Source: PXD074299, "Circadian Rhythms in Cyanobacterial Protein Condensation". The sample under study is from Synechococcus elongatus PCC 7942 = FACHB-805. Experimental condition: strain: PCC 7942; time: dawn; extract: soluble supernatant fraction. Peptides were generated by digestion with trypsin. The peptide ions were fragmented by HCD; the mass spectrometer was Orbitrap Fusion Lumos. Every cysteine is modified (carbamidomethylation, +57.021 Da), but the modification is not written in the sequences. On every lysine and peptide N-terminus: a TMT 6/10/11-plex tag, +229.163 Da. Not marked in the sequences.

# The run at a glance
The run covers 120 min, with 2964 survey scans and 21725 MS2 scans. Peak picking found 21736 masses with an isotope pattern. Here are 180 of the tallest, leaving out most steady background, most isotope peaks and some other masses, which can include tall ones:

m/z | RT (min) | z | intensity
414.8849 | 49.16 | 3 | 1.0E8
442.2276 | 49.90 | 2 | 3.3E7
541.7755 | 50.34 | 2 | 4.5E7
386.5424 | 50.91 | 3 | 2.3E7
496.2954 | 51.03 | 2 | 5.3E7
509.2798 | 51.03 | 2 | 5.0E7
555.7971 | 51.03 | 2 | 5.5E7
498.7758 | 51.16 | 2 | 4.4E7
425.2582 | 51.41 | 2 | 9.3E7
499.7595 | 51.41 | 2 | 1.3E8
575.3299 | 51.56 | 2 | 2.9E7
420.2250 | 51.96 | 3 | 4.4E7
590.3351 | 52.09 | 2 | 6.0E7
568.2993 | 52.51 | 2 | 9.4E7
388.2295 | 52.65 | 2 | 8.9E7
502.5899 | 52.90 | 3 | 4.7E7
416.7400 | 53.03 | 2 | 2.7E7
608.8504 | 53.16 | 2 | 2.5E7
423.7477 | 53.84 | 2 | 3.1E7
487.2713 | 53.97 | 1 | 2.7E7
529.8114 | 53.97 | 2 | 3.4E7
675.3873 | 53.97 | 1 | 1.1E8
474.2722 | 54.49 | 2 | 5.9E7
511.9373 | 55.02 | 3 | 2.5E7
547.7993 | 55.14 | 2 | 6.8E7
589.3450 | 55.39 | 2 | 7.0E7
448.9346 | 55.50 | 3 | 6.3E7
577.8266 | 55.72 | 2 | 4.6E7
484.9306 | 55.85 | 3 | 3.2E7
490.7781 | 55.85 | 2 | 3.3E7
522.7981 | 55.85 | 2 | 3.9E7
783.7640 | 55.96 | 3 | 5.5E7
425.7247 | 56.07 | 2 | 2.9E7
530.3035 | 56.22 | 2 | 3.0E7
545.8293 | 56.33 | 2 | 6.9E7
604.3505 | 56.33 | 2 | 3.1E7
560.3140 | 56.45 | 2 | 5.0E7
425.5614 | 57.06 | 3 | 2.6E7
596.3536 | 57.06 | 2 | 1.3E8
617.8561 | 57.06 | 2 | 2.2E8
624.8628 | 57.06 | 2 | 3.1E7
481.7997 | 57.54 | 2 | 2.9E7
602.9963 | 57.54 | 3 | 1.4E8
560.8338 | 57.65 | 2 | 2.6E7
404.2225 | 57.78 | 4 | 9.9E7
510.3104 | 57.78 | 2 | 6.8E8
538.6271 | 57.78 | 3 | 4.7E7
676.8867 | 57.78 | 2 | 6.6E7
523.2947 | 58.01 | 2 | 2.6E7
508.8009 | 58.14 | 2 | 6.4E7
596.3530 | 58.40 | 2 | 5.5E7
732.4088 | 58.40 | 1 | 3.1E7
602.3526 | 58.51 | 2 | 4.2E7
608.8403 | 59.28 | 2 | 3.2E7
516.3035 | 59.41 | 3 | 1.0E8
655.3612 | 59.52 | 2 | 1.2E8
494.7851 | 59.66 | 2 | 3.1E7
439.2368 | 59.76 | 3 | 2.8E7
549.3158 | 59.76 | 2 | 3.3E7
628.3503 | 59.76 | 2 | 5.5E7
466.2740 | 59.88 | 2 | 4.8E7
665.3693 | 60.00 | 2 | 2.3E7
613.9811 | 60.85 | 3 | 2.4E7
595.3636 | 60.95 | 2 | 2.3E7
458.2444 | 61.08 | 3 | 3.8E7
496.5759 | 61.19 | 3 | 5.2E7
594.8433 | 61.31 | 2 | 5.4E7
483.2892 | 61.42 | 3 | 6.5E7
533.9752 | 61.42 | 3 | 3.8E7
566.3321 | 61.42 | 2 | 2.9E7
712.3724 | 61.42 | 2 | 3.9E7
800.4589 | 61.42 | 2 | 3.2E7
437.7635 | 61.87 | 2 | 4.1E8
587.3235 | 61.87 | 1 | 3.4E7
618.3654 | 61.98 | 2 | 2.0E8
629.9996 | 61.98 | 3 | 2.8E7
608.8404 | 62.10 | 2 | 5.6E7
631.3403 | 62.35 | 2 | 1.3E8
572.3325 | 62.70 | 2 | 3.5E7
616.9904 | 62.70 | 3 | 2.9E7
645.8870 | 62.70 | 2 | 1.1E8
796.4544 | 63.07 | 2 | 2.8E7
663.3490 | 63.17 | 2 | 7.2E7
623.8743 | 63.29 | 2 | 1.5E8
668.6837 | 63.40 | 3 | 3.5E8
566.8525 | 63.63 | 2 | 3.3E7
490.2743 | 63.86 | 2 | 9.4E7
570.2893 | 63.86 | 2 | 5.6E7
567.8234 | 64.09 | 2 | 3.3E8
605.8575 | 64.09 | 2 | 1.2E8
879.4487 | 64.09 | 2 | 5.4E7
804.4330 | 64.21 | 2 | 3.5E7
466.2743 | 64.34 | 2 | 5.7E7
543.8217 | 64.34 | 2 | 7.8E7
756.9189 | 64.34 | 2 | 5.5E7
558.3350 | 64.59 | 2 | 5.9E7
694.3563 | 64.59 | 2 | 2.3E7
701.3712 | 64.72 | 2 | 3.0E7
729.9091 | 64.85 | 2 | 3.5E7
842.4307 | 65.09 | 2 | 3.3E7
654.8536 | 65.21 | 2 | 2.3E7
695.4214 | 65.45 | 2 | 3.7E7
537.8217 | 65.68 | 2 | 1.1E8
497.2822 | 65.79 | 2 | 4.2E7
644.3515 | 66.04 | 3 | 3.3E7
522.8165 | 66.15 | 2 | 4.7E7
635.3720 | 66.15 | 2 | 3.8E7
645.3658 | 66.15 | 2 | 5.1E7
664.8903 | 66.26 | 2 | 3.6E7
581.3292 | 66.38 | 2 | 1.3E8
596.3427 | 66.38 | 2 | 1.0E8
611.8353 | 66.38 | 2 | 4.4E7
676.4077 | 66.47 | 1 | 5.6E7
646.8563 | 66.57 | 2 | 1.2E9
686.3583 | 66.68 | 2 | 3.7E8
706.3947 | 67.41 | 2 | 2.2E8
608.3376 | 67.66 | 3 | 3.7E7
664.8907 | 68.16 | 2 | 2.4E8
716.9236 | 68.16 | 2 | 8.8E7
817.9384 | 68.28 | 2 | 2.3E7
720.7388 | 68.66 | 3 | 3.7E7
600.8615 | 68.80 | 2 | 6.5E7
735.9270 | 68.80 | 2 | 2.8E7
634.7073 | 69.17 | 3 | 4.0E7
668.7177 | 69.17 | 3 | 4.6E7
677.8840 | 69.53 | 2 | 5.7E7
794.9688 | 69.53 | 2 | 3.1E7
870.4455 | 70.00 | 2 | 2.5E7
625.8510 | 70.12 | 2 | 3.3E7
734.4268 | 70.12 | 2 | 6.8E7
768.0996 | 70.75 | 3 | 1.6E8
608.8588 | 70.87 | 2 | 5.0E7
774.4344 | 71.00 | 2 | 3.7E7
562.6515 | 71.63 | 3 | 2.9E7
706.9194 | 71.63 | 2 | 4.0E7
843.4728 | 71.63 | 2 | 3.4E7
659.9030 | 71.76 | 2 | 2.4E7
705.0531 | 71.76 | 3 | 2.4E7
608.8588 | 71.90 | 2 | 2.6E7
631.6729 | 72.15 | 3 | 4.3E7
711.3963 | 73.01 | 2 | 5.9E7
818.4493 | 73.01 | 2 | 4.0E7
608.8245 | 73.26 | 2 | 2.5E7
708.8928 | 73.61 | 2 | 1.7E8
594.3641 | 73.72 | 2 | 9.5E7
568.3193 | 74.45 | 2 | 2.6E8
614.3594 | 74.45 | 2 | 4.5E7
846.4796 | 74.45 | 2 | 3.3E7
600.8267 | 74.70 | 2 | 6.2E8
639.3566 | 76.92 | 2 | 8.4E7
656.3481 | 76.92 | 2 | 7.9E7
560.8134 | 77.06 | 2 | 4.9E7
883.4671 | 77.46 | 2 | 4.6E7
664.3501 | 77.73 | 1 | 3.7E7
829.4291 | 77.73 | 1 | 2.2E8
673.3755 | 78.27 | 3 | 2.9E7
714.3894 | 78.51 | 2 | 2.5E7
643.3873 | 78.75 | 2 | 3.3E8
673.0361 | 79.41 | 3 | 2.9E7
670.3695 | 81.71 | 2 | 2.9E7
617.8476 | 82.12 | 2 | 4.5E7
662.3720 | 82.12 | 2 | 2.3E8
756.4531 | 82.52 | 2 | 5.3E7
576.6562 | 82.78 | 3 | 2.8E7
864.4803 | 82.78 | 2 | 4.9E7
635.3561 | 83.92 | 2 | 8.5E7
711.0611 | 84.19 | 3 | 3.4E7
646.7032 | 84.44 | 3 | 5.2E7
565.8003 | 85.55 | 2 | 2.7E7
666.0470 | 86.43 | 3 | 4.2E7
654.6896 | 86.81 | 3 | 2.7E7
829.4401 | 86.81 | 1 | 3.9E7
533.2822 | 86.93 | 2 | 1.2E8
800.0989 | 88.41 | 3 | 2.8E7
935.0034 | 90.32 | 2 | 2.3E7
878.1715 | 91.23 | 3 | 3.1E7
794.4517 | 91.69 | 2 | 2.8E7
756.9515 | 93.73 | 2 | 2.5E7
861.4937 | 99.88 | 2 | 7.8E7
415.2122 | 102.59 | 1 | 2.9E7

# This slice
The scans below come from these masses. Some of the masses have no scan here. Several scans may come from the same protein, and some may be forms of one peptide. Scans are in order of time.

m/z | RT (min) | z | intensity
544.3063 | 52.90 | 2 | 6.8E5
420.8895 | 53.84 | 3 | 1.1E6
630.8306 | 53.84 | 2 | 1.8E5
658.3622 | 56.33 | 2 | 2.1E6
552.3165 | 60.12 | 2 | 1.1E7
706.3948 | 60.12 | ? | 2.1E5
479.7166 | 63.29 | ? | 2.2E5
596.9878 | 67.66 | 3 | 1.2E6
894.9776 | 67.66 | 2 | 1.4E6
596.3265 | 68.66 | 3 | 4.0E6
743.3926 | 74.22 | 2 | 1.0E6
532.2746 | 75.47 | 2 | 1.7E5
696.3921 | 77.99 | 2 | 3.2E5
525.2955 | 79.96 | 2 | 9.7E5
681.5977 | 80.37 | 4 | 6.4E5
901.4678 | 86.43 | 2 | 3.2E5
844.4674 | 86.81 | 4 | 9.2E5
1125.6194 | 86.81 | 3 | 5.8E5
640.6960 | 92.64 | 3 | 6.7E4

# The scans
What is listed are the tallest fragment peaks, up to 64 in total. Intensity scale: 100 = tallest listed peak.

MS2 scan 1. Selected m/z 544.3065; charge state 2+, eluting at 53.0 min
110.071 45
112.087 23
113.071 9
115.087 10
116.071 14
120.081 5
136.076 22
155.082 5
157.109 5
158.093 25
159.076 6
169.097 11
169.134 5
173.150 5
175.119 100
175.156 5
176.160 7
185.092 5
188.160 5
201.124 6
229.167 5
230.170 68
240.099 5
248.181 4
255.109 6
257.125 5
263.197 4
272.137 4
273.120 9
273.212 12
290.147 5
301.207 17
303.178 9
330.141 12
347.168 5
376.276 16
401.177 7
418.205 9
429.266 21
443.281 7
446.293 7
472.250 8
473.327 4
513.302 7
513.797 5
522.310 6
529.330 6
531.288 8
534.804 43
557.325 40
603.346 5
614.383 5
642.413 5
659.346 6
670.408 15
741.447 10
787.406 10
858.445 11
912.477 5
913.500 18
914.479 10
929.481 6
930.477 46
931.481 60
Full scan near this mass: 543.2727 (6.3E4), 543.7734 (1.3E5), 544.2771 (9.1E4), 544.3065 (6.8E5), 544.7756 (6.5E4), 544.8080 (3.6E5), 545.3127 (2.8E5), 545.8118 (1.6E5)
Match: AQQIAGDR
Match probability: 0.99
From: Ornithine carbamoyltransferase (argF, Q935Y4)
Annotated peaks: y1 175.119; intact tag 230.170; b3 557.325; y1-17 158.093; R-17 immonium 112.087; b2 429.266; b7 913.500; b1 301.207; b4 670.408; a1 273.212; y3-17 330.141; b5 741.447; y7 787.406; y2-17 273.120; y4 418.205; y5 531.288; y4-17 401.177; a3 529.330; y6 659.346; y2 290.147; a4 642.413; y1-18 157.109; y3 347.168; y2-18 272.137

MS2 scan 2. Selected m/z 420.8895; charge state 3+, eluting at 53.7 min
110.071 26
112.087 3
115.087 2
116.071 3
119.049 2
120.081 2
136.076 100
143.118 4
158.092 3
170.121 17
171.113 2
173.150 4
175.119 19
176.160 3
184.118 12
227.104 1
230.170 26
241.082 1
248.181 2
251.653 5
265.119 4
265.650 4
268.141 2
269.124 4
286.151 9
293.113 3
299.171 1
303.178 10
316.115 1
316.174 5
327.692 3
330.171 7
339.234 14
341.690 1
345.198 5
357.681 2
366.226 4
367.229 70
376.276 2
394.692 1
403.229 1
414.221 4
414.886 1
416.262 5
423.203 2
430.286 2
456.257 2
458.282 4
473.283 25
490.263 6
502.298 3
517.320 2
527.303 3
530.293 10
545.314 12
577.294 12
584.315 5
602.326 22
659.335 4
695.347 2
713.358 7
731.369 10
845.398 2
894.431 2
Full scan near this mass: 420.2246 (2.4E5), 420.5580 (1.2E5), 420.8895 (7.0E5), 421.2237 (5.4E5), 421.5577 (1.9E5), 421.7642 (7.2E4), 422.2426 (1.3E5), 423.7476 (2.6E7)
Match: HYEEGLQR
Match probability: 0.99
From: Biosynthetic arginine decarboxylase (speA, Q31PF2)
Annotated peaks: Y immonium 136.076; b1 367.229; H immonium 110.071; intact tag 230.170; y4 473.283; y5 602.326; y1 175.119; a1 339.234; b1^2+ 184.118; y6 731.369; b2 530.293; y2 303.178; y2-17 286.151; y6-18 713.358; b3^2+ 330.171; y5-18 584.315; y3 416.262; b3 659.335; b2^2+ 265.650; internal-GL-28 143.118; internal-YE-28 265.119; R-17 immonium 112.087; y1-17 158.092; a2 502.298; internal-YE 293.113; b5 845.398; y7 894.431; y4-17 456.257; b5^2+ 423.203; internal-GL 171.113; internal-GLQ 299.171; prec-18^3+ 414.886; b4^2+ 394.692; internal-EEG 316.115
Probably co-isolated: DISHSSVER (3+), giving y3 403.229; b2 458.282; y4 490.263; b3 545.314; y5 577.294

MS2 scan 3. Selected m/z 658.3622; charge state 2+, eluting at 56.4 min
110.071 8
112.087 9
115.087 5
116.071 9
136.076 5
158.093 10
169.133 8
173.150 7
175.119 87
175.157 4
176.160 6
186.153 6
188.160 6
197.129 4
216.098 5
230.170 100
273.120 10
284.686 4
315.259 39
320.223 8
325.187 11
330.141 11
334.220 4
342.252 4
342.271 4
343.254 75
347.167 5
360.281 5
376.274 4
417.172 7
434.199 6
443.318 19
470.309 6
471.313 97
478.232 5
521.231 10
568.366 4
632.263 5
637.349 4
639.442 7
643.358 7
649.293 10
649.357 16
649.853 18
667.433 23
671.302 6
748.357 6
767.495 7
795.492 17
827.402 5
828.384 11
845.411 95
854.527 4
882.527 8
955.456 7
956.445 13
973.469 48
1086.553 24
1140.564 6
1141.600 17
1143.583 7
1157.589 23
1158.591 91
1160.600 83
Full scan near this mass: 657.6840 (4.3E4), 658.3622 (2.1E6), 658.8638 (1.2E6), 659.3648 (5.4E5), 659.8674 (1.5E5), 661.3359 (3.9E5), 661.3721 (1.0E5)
Match: LQPVQSSGDR
Match probability: 0.99
From: Coenzyme F420 hydrogenase (Synpcc7942_1359, Q31NI0)
Annotated peaks: intact tag 230.170; b2 471.313; y8 845.411; y1 175.119; b1 343.254; y9 973.469; a1 315.259; b4 667.433; a2 443.318; prec-17^2+ 649.853; b9 1141.600; b5 795.492; prec-18^2+ 649.357; y9-17 956.445; y3-17 330.141; y8-17 828.384; internal-QPV 325.187; y1-17 158.093; y6 649.293; y2-17 273.120; y5 521.231; R-17 immonium 112.087; b6 882.527; internal-PV-28 169.133; y4-17 417.172; y9-18 955.456; a4 639.442; a5 767.495; y4 434.199; y7 748.357; y9-18^2+ 478.232; y8-18 827.402; y6-17 632.263; y3 347.167; internal-QS 216.098; internal-PV 197.129; b3 568.366; a6 854.527

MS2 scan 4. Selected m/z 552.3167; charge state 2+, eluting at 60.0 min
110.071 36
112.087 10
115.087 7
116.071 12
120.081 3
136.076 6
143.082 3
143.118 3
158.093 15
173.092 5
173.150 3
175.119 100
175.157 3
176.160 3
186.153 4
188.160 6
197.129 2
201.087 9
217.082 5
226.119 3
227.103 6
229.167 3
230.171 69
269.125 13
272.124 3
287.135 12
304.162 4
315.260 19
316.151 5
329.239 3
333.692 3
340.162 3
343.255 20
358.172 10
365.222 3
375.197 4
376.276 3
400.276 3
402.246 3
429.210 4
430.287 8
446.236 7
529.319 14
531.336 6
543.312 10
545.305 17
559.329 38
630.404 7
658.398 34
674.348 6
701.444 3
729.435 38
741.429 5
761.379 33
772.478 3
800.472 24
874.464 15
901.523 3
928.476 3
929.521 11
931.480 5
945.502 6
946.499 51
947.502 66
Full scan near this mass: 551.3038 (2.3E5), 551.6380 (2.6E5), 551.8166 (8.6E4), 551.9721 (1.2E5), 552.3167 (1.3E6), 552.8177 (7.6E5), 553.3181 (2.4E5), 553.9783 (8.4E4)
Match: LSEVAAER
Match probability: 0.99
From: Tryptophan synthase alpha chain (trpA, Q31R76)
Annotated peaks: y1 175.119; intact tag 230.171; b3 559.329; b5 729.435; b4 658.398; y7 761.379; b6 800.472; b1 343.255; a1 315.260; y5 545.305; y1-17 158.093; y2-17 287.135; b7 929.521; R-17 immonium 112.087; y3-17 358.172; prec-18^2+ 543.312; internal-AE 201.087; b2 430.287; y4 446.236; internal-AA-28 115.087; a4 630.404; y6 674.348; a3 531.336; internal-SEV 316.151; internal-AE-28 173.092; internal-SE 217.082; y4-17 429.210; y2 304.162; y3 375.197; a7 901.523; a6 772.478; a5 701.444; internal-AA 143.082; internal-AAE 272.124

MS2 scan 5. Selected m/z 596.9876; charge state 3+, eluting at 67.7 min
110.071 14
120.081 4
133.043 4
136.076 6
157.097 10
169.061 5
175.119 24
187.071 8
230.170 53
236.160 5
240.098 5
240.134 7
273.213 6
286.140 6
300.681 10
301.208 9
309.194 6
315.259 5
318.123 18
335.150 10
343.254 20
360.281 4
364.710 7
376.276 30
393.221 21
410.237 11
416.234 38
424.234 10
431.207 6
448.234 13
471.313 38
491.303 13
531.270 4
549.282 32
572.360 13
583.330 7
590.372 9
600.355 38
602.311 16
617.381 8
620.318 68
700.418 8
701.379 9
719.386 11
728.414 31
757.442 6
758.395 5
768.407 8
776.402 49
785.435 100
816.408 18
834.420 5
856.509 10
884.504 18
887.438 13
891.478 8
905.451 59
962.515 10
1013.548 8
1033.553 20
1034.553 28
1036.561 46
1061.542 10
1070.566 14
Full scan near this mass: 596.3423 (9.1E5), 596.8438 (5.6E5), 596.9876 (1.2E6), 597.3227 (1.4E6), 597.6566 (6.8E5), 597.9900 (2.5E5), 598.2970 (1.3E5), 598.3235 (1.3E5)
Match: LQEQGVEGVATLCR
Match probability: 0.99
From: Tryptophan synthase alpha chain (trpA, Q31R76)
Annotated peaks: b5 785.435; y5 620.318; y8 905.451; intact tag 230.170; y7 776.402; b2 471.313; b3 600.355; y4 549.282; b4 728.414; y1 175.119; b1 343.254; y2-17 318.123; b6 884.504; y5-18 602.311; b8 1070.566; a3 572.360; y8-18 887.438; y3 448.234; y6 719.386; y10 1061.542; a6 856.509; y2 335.150; internal-GV 157.097; y6-18 701.379; b5-17 768.407; b7 1013.548; internal-EG 187.071; a4 700.418; b3-17 583.330; y3-17 431.207; internal-GVE 286.140; a5 757.442; a1 315.259; internal-EG-18 169.061; y7-18 758.395; C(cam) immonium 133.043; y10^2+ 531.270

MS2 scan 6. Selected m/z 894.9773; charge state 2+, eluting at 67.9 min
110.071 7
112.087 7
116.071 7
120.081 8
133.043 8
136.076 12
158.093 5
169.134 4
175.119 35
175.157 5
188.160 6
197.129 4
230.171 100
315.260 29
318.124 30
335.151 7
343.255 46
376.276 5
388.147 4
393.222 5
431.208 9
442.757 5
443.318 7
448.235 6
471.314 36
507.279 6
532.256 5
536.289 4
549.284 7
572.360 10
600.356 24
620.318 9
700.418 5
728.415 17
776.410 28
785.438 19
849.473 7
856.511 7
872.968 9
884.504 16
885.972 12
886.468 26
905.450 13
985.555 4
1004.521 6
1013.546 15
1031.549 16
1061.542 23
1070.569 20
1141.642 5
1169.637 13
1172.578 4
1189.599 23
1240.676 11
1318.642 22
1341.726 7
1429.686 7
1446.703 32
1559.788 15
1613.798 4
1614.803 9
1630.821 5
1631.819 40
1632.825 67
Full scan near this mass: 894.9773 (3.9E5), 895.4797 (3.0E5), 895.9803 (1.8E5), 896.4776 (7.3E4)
Same neutral mass as scan 5, in a different charge state and at about the same time. Shared peaks include scan 5's y1, y2, y3, y4, y5, y7, y8 and y10.
Match: LQEQGVEGVATLCR
Match probability: 0.99
From: Tryptophan synthase alpha chain (trpA, Q31R76)
Annotated peaks: intact tag 230.171; b1 343.255; b2 471.314; y1 175.119; y13 1446.703; y2-17 318.124; a1 315.260; y7 776.410; prec-17^2+ 886.468; b3 600.356; y11 1189.599; y10 1061.542; y12 1318.642; b8 1070.569; b5 785.438; b4 728.415; b6 884.504; b7 1013.546; b9 1169.637; y8 905.450; prec-18^2+ 885.972; b10 1240.676; a3 572.360; y5 620.318; y3-17 431.208; C(cam) immonium 133.043; y4 549.284; y2 335.151; b11 1341.726; a2 443.318; a6 856.511; R-17 immonium 112.087; y13-17 1429.686; y3 448.235; y9 1004.521; y1-17 158.093; a9 1141.642; a4 700.418; y4-17 532.256; y11-17 1172.578; a7 985.555

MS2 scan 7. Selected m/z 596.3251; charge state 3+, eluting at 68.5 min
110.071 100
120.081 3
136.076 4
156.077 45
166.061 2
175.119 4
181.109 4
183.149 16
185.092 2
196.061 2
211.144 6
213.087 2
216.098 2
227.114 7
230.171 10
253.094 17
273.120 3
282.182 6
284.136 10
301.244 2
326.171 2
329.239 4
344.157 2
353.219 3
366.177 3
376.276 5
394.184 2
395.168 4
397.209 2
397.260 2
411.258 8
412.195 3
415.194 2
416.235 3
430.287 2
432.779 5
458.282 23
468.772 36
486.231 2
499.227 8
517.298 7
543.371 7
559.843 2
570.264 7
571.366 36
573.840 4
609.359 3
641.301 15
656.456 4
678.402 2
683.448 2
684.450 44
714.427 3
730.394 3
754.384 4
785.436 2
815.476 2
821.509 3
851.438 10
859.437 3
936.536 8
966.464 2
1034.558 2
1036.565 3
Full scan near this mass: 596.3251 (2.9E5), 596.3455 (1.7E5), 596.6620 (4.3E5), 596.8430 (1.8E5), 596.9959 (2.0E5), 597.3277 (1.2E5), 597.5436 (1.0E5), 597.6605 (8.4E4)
Match: VEILHDPIAASQGAH
Match probability: 0.99
From: Ornithine carbamoyltransferase (argF, Q935Y4)
Annotated peaks: H immonium 110.071; y1 156.077; b4 684.450; b3 571.366; b6^2+ 468.772; b2 458.282; internal-HD 253.094; internal-PI-28 183.149; y7 641.301; y9 851.438; y3 284.136; intact tag 230.171; b5^2+ 411.258; b6 936.536; y5 499.227; b7^2+ 517.298; y6 570.264; a3 543.371; y2 227.114; internal-PI 211.144; internal-PIA 282.182; b1 329.239; a4 656.456; y4-17 395.168; y8 754.384; b8^2+ 573.840; internal-PIAA 353.219; b9^2+ 609.359; internal-LHD 366.177; y4 412.195; internal-SQG 273.120; b5 821.509; internal-DP 213.087; internal-DP-28 185.092; internal-ASQG 344.157; internal-DPI 326.171; a1 301.244; a2 430.287; internal-SQ 216.098; y4-18 394.184; internal-DPIA 397.209; y10 966.464

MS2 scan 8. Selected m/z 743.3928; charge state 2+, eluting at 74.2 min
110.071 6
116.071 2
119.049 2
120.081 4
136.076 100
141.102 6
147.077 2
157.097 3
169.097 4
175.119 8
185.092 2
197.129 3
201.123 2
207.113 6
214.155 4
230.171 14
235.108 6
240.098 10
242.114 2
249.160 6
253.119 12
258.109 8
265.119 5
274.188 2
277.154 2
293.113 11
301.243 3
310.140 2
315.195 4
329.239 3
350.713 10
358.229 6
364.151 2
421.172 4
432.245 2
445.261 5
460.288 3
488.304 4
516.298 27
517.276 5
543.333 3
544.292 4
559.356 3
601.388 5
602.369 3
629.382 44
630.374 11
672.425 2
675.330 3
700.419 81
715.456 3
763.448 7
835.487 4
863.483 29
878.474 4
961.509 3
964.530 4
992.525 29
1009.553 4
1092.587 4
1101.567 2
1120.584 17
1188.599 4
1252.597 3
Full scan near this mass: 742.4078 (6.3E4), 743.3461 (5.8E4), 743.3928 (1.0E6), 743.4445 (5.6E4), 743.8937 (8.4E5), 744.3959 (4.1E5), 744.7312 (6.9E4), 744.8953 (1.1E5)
Match: QSAIAYEQLYA
Match probability: 0.99
From: Glycogen synthase (glgA, Q935Y7)
Annotated peaks: Y immonium 136.076; b5 700.419; b4 629.382; b7 992.525; b6 863.483; b3 516.298; b8 1120.584; intact tag 230.171; y2 253.119; internal-YE 293.113; internal-EQ-18 240.098; internal-EQ 258.109; internal-LY-28 249.160; b1 358.229; y2-18 235.108; b2 445.261; internal-YE-28 265.119; a4 601.388; a6 835.487; a8 1092.587; internal-YEQ 421.172; a7 964.530; a3 488.304; internal-AYE 364.151; a5 672.425; internal-LY 277.154

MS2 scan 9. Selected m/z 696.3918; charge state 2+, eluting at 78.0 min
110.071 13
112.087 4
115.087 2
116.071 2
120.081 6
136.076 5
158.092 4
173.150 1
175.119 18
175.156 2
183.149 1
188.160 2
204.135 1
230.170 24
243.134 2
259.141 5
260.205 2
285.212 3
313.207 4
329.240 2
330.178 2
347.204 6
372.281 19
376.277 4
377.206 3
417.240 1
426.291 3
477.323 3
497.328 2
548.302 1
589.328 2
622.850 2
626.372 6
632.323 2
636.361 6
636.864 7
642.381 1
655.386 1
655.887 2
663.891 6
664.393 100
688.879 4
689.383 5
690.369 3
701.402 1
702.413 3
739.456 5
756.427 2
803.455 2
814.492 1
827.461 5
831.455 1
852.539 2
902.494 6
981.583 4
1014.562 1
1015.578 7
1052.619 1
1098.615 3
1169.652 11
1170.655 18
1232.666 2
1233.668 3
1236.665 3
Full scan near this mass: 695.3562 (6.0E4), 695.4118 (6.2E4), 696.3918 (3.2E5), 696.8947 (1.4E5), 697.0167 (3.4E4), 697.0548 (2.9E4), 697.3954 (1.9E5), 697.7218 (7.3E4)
Match: M[Oxidation]IAEILEATR
Match probability: 0.99
From: Adaptive-response sensory kinase SasA (sasA, Q06904)
Annotated peaks: prec-64^2+ 664.393; intact tag 230.170; y1 175.119; y9 1015.578; b4-64 626.372; y3 347.204; y8 902.494; b5-64 739.456; y2-17 259.141; b7-64 981.583; R-17 immonium 112.087; y1-17 158.092; b8-18 1098.615; b1 377.206; y6 702.413; b4 690.369; b2-64 426.291; b6-64 852.539; b5 803.455; y3-17 330.178; b3-64 497.328; y5 589.328; b8-64 1052.619; y7 831.455

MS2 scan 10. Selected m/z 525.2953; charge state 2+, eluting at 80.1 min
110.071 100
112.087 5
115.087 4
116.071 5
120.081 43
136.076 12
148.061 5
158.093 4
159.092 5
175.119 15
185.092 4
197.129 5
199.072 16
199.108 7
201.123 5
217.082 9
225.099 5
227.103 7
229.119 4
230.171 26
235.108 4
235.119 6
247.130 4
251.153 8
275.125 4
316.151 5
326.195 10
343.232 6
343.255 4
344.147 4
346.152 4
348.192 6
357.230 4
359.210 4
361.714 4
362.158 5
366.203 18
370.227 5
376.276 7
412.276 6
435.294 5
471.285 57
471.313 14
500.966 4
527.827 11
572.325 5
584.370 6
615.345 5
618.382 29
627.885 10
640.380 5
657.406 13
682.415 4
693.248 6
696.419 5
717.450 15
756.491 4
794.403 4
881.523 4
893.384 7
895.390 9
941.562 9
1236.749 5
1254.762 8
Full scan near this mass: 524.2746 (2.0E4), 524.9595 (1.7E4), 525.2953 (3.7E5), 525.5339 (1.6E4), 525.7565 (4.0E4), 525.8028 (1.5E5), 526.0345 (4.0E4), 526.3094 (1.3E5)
Match: no reliable match

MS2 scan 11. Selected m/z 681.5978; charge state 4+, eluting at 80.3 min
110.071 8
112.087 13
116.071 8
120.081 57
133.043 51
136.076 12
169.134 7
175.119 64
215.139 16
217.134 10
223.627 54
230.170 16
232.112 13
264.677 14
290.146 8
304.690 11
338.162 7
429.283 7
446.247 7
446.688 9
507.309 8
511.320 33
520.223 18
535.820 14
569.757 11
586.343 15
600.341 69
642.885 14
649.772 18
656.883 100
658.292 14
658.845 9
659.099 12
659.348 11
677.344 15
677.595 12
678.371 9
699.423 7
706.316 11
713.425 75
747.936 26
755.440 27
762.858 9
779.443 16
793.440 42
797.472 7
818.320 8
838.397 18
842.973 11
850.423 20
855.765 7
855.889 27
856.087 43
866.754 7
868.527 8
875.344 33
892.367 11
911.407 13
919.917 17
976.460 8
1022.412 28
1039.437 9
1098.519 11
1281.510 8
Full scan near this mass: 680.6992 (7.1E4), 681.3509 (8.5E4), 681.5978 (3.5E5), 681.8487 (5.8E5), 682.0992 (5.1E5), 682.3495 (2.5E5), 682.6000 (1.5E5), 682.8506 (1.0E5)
Match: AARPFIQGELICVFGCGGDRDR
Match probability: 0.99
From: UDP-N-acetylmuramoyl-L-alanyl-D-glutamate--2,6-diaminopimelate ligase (murE, Q31N55)
Annotated peaks: b10^2+ 656.883; b11^2+ 713.425; b9^2+ 600.341; y1 175.119; F immonium 120.081; y3^2+ 223.627; C(cam) immonium 133.043; b12^2+ 793.440; y8-17 875.344; b3-17 511.320; y9-17 1022.412; b5-17 755.440; y15^2+ 855.889; b21^3+ 850.423; y11^2+ 649.772; y9^2+ 520.223; y16^2+ 919.917; intact tag 230.170; prec-17^4+ 677.344; b8^2+ 535.820; y6-17 658.292; b3^2+ 264.677; y16-17^2+ 911.407; R-17 immonium 112.087; prec-17^4+ isotope 677.595; b13^2+ 842.973; y10^2+ 569.757; y8 892.367; y19^2+ 1098.519; y12^2+ 706.316; b4-17^2+ 304.690; y13^2+ 762.858; y9 1039.437; y8^2+ 446.688; b7^2+ 507.309; b6-17 868.527; y7-17 818.320; y2 290.146; y11-17 1281.510; y17^2+ 976.460; y3 446.247; y6^2+ 338.162

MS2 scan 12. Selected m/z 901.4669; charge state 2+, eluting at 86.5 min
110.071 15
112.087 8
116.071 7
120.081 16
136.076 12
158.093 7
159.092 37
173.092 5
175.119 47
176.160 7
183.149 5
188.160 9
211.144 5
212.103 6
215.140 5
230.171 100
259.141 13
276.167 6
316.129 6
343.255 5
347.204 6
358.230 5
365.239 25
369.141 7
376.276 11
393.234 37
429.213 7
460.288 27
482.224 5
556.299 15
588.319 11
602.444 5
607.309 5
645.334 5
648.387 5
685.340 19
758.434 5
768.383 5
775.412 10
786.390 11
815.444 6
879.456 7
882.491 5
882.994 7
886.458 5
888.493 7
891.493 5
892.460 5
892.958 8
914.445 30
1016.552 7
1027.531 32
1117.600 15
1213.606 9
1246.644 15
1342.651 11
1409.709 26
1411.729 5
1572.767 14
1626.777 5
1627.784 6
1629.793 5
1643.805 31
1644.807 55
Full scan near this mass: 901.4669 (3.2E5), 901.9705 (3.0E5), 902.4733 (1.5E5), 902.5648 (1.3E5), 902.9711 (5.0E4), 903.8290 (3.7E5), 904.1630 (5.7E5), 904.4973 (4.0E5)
Match: YYETQLWELATR
Match probability: 0.99
From: Glycogen synthase (glgA, Q935Y7)
Annotated peaks: intact tag 230.171; y1 175.119; W immonium 159.092; b1 393.234; b6 1027.531; b5 914.445; y4 460.288; y11 1409.709; a1 365.239; b3 685.340; y9 1117.600; b2 556.299; y10 1246.644; y2-17 259.141; Y immonium 136.076; b4 786.390; b8 1342.651; y6 775.412; b7 1213.606; prec-17^2+ 892.958; R-17 immonium 112.087; y8 1016.552; y7 888.493; y1-17 158.093; internal-LWE 429.213; internal-WE 316.129; y2 276.167; y3 347.204; prec-18^2+ 892.460; internal-AT 173.092; a5 886.458; b4-18 768.383

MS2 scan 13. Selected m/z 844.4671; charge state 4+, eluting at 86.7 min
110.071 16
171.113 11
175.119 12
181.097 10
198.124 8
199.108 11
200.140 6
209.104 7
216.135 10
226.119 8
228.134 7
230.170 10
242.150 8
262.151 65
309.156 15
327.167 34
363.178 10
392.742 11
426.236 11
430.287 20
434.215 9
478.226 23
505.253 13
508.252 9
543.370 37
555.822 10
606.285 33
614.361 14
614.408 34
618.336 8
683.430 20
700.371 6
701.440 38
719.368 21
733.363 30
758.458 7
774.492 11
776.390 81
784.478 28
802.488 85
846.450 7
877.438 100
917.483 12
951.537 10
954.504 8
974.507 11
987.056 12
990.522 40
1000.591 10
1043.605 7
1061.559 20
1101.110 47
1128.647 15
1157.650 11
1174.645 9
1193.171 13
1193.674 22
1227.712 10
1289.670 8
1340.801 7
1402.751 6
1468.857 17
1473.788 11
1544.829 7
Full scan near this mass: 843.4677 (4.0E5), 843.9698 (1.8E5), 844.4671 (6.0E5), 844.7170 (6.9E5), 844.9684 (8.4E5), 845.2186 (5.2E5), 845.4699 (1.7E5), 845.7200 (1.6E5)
Match: SLLASTPTQVLQPQHAALDLAITGLQTDSR
Match probability: 0.99
From: UDP-N-acetylmuramoyl-L-alanyl-D-glutamate--2,6-diaminopimelate ligase (murE, Q31N55)
Annotated peaks: y8 877.438; b6 802.488; y7 776.390; y2 262.151; b19^2+ 1101.110; y9 990.522; b5 701.440; b3 543.370; b4 614.408; internal-PTQ 327.167; y5 606.285; b6-18 784.478; y4 478.226; b21^2+ isotope 1193.674; y6 719.368; y10 1061.559; b5-18 683.430; b2 430.287; b12 1468.857; H immonium 110.071; b9 1128.647; internal-PTQ-18 309.156; b21^2+ 1193.171; internal-PQHAA 505.253; b17^2+ 987.056; y1 175.119; internal-TP 199.108; internal-PTQV 426.236; b20^2+ 1157.650; y14 1473.788; internal-GL 171.113; a6 774.492; b8 1000.591; internal-PQH 363.178; b16^2+ 951.537; internal-TP-18 181.097; b10 1227.712; intact tag 230.170; internal-PQHA 434.215; y11 1174.645; internal-PQHAAL 618.336; internal-QP 226.119; internal-QP-28 198.124; y12 1289.670; internal-LQ 242.150; b18^2+ 1043.605; y15 1544.829; internal-QV 228.134; b11 1340.801; internal-HA 209.104; internal-QV-28 200.140; y13 1402.751

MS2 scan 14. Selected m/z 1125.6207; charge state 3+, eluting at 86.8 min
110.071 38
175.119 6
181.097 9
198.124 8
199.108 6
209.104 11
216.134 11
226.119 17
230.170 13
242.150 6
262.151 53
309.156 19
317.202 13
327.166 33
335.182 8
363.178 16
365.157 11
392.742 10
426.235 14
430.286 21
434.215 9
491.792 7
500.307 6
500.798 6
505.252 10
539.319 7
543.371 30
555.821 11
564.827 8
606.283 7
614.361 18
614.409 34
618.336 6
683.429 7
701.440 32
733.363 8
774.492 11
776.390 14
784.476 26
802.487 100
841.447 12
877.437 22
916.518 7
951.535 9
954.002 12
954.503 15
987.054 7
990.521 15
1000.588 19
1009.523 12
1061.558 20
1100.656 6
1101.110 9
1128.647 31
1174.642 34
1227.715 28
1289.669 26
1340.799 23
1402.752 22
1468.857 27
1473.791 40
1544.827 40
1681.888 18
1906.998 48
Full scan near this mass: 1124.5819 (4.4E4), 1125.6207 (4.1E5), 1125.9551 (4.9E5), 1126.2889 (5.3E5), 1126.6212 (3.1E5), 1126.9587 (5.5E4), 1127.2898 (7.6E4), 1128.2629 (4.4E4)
The same neutral mass as scan 13, in a different charge state and at about the same time. Recurring here: scan 13's y8, y9, y10, y11, y12, y13, y14 and y15.
Match: SLLASTPTQVLQPQHAALDLAITGLQTDSR
Match probability: 0.99
From: UDP-N-acetylmuramoyl-L-alanyl-D-glutamate--2,6-diaminopimelate ligase (murE, Q31N55)
Annotated peaks: b6 802.487; y2 262.151; y18 1906.998; y15 1544.827; y14 1473.791; H immonium 110.071; b4 614.409; y11 1174.642; internal-PTQ 327.166; b5 701.440; b9 1128.647; b3 543.371; b10 1227.715; b12 1468.857; y12 1289.669; b6-18 784.476; b11 1340.799; y13 1402.752; y8 877.437; b2 430.286; y10 1061.558; internal-PTQ-18 309.156; b8 1000.588; y16 1681.888; internal-QP 226.119; internal-PQH 363.178; y18^2+ isotope 954.503; y9 990.521; internal-PTQV 426.235; y7 776.390; b1 317.202; intact tag 230.170; y16^2+ 841.447; y18^2+ 954.002; y19-17^2+ 1009.523; internal-HA 209.104; a6 774.492; internal-PQHAA 505.252; b16^2+ 951.535; b19^2+ 1101.110; internal-PQHA 434.215; internal-TP-18 181.097; internal-QP-28 198.124; b5-18 683.429; internal-PTQVL 539.319; y5 606.283; b17^2+ 987.054; internal-TP 199.108; internal-PQHAAL 618.336; internal-LQ 242.150; y1 175.119; a9 1100.656

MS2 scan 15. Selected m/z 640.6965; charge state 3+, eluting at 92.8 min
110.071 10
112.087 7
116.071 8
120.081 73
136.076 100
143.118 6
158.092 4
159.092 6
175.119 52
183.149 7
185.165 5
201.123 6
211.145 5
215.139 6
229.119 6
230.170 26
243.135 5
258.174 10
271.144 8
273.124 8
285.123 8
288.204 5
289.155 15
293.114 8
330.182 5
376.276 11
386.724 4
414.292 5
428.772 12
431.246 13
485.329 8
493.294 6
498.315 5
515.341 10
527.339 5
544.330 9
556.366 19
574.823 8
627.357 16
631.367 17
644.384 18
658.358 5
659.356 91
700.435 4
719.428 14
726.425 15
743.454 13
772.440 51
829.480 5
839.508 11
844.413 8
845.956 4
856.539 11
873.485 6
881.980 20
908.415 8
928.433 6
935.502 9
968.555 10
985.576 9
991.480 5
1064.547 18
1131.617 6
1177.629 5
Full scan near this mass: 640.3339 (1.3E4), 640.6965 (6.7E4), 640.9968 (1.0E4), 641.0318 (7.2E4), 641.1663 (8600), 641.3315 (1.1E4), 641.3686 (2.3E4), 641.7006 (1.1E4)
Match: GGSLDLYELVEALRR
Match probability: 0.99
From: Biosynthetic arginine decarboxylase (speA, Q31PF2)
Annotated peaks: Y immonium 136.076; b5 659.356; y1 175.119; b6 772.440; intact tag 230.170; b8 1064.547; y5 644.384; y10^2+ 631.367; y5-17 627.357; y6-17 726.425; y6 743.454; b3 431.246; y7^2+ 428.772; y7-17 839.508; y7 856.539; y4^2+ 258.174; y4 515.341; y8-17 968.555; b4 544.330; y8 985.576; b7 935.502; internal-YE 293.114; y9^2+ 574.823; R-17 immonium 112.087; internal-LD 229.119; b14^2+ 873.485; y8^2+ 493.294; internal-EL-28 215.139; y9-17 1131.617; internal-SL 201.123; y4-17 498.315; b9 1177.629; internal-EL 243.135; y1-17 158.092

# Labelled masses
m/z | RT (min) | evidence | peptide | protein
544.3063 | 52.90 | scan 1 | AQQIAGDR | argF
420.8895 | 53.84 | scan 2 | HYEEGLQR | speA
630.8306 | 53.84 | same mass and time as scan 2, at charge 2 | HYEEGLQR | speA
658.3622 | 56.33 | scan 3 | LQPVQSSGDR | Coenzyme F420 hydrogenase (Q31NI0)
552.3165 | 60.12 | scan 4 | LSEVAAER | trpA
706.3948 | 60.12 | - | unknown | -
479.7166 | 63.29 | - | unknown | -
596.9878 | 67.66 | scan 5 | LQEQGVEGVATLCR | trpA
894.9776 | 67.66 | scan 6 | LQEQGVEGVATLCR | trpA
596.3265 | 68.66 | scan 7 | VEILHDPIAASQGAH | argF
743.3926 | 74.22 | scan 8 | QSAIAYEQLYA | glgA
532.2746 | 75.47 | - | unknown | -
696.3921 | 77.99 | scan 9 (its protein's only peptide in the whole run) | M[Oxidation]IAEILEATR | sasA (rests on one peptide)
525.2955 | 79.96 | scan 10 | unknown | -
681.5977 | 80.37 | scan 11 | AARPFIQGELICVFGCGGDRDR | murE
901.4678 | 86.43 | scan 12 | YYETQLWELATR | glgA
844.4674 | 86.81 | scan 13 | SLLASTPTQVLQPQHAALDLAITGLQTDSR | murE
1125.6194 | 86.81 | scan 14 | SLLASTPTQVLQPQHAALDLAITGLQTDSR | murE
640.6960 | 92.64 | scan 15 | GGSLDLYELVEALRR | speA

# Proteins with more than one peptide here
- Scans 1 and 7: 2 peptides of Ornithine carbamoyltransferase (argF, Q935Y4). These scans cover residues 193-200 and 203-217 of its 305 residues.
- Scans 2 and 15: 2 peptides of Biosynthetic arginine decarboxylase (speA, Q31PF2). These scans cover residues 56-70 and 633-640 of its 647 residues.
- Scans 4, 5 and 6: 2 peptides of Tryptophan synthase alpha chain (trpA, Q31R76). These scans cover residues 138-145 and 240-253 of its 266 residues.
- Scans 8 and 12: 2 peptides of Glycogen synthase (glgA, Q935Y7). These scans cover residues 314-325 and 442-452 of its 465 residues.
- Scans 11, 13 and 14: 2 peptides of UDP-N-acetylmuramoyl-L-alanyl-D-glutamate--2,6-diaminopimelate ligase (murE, Q31N55). These scans cover residues 5-34 and 371-392 of its 497 residues.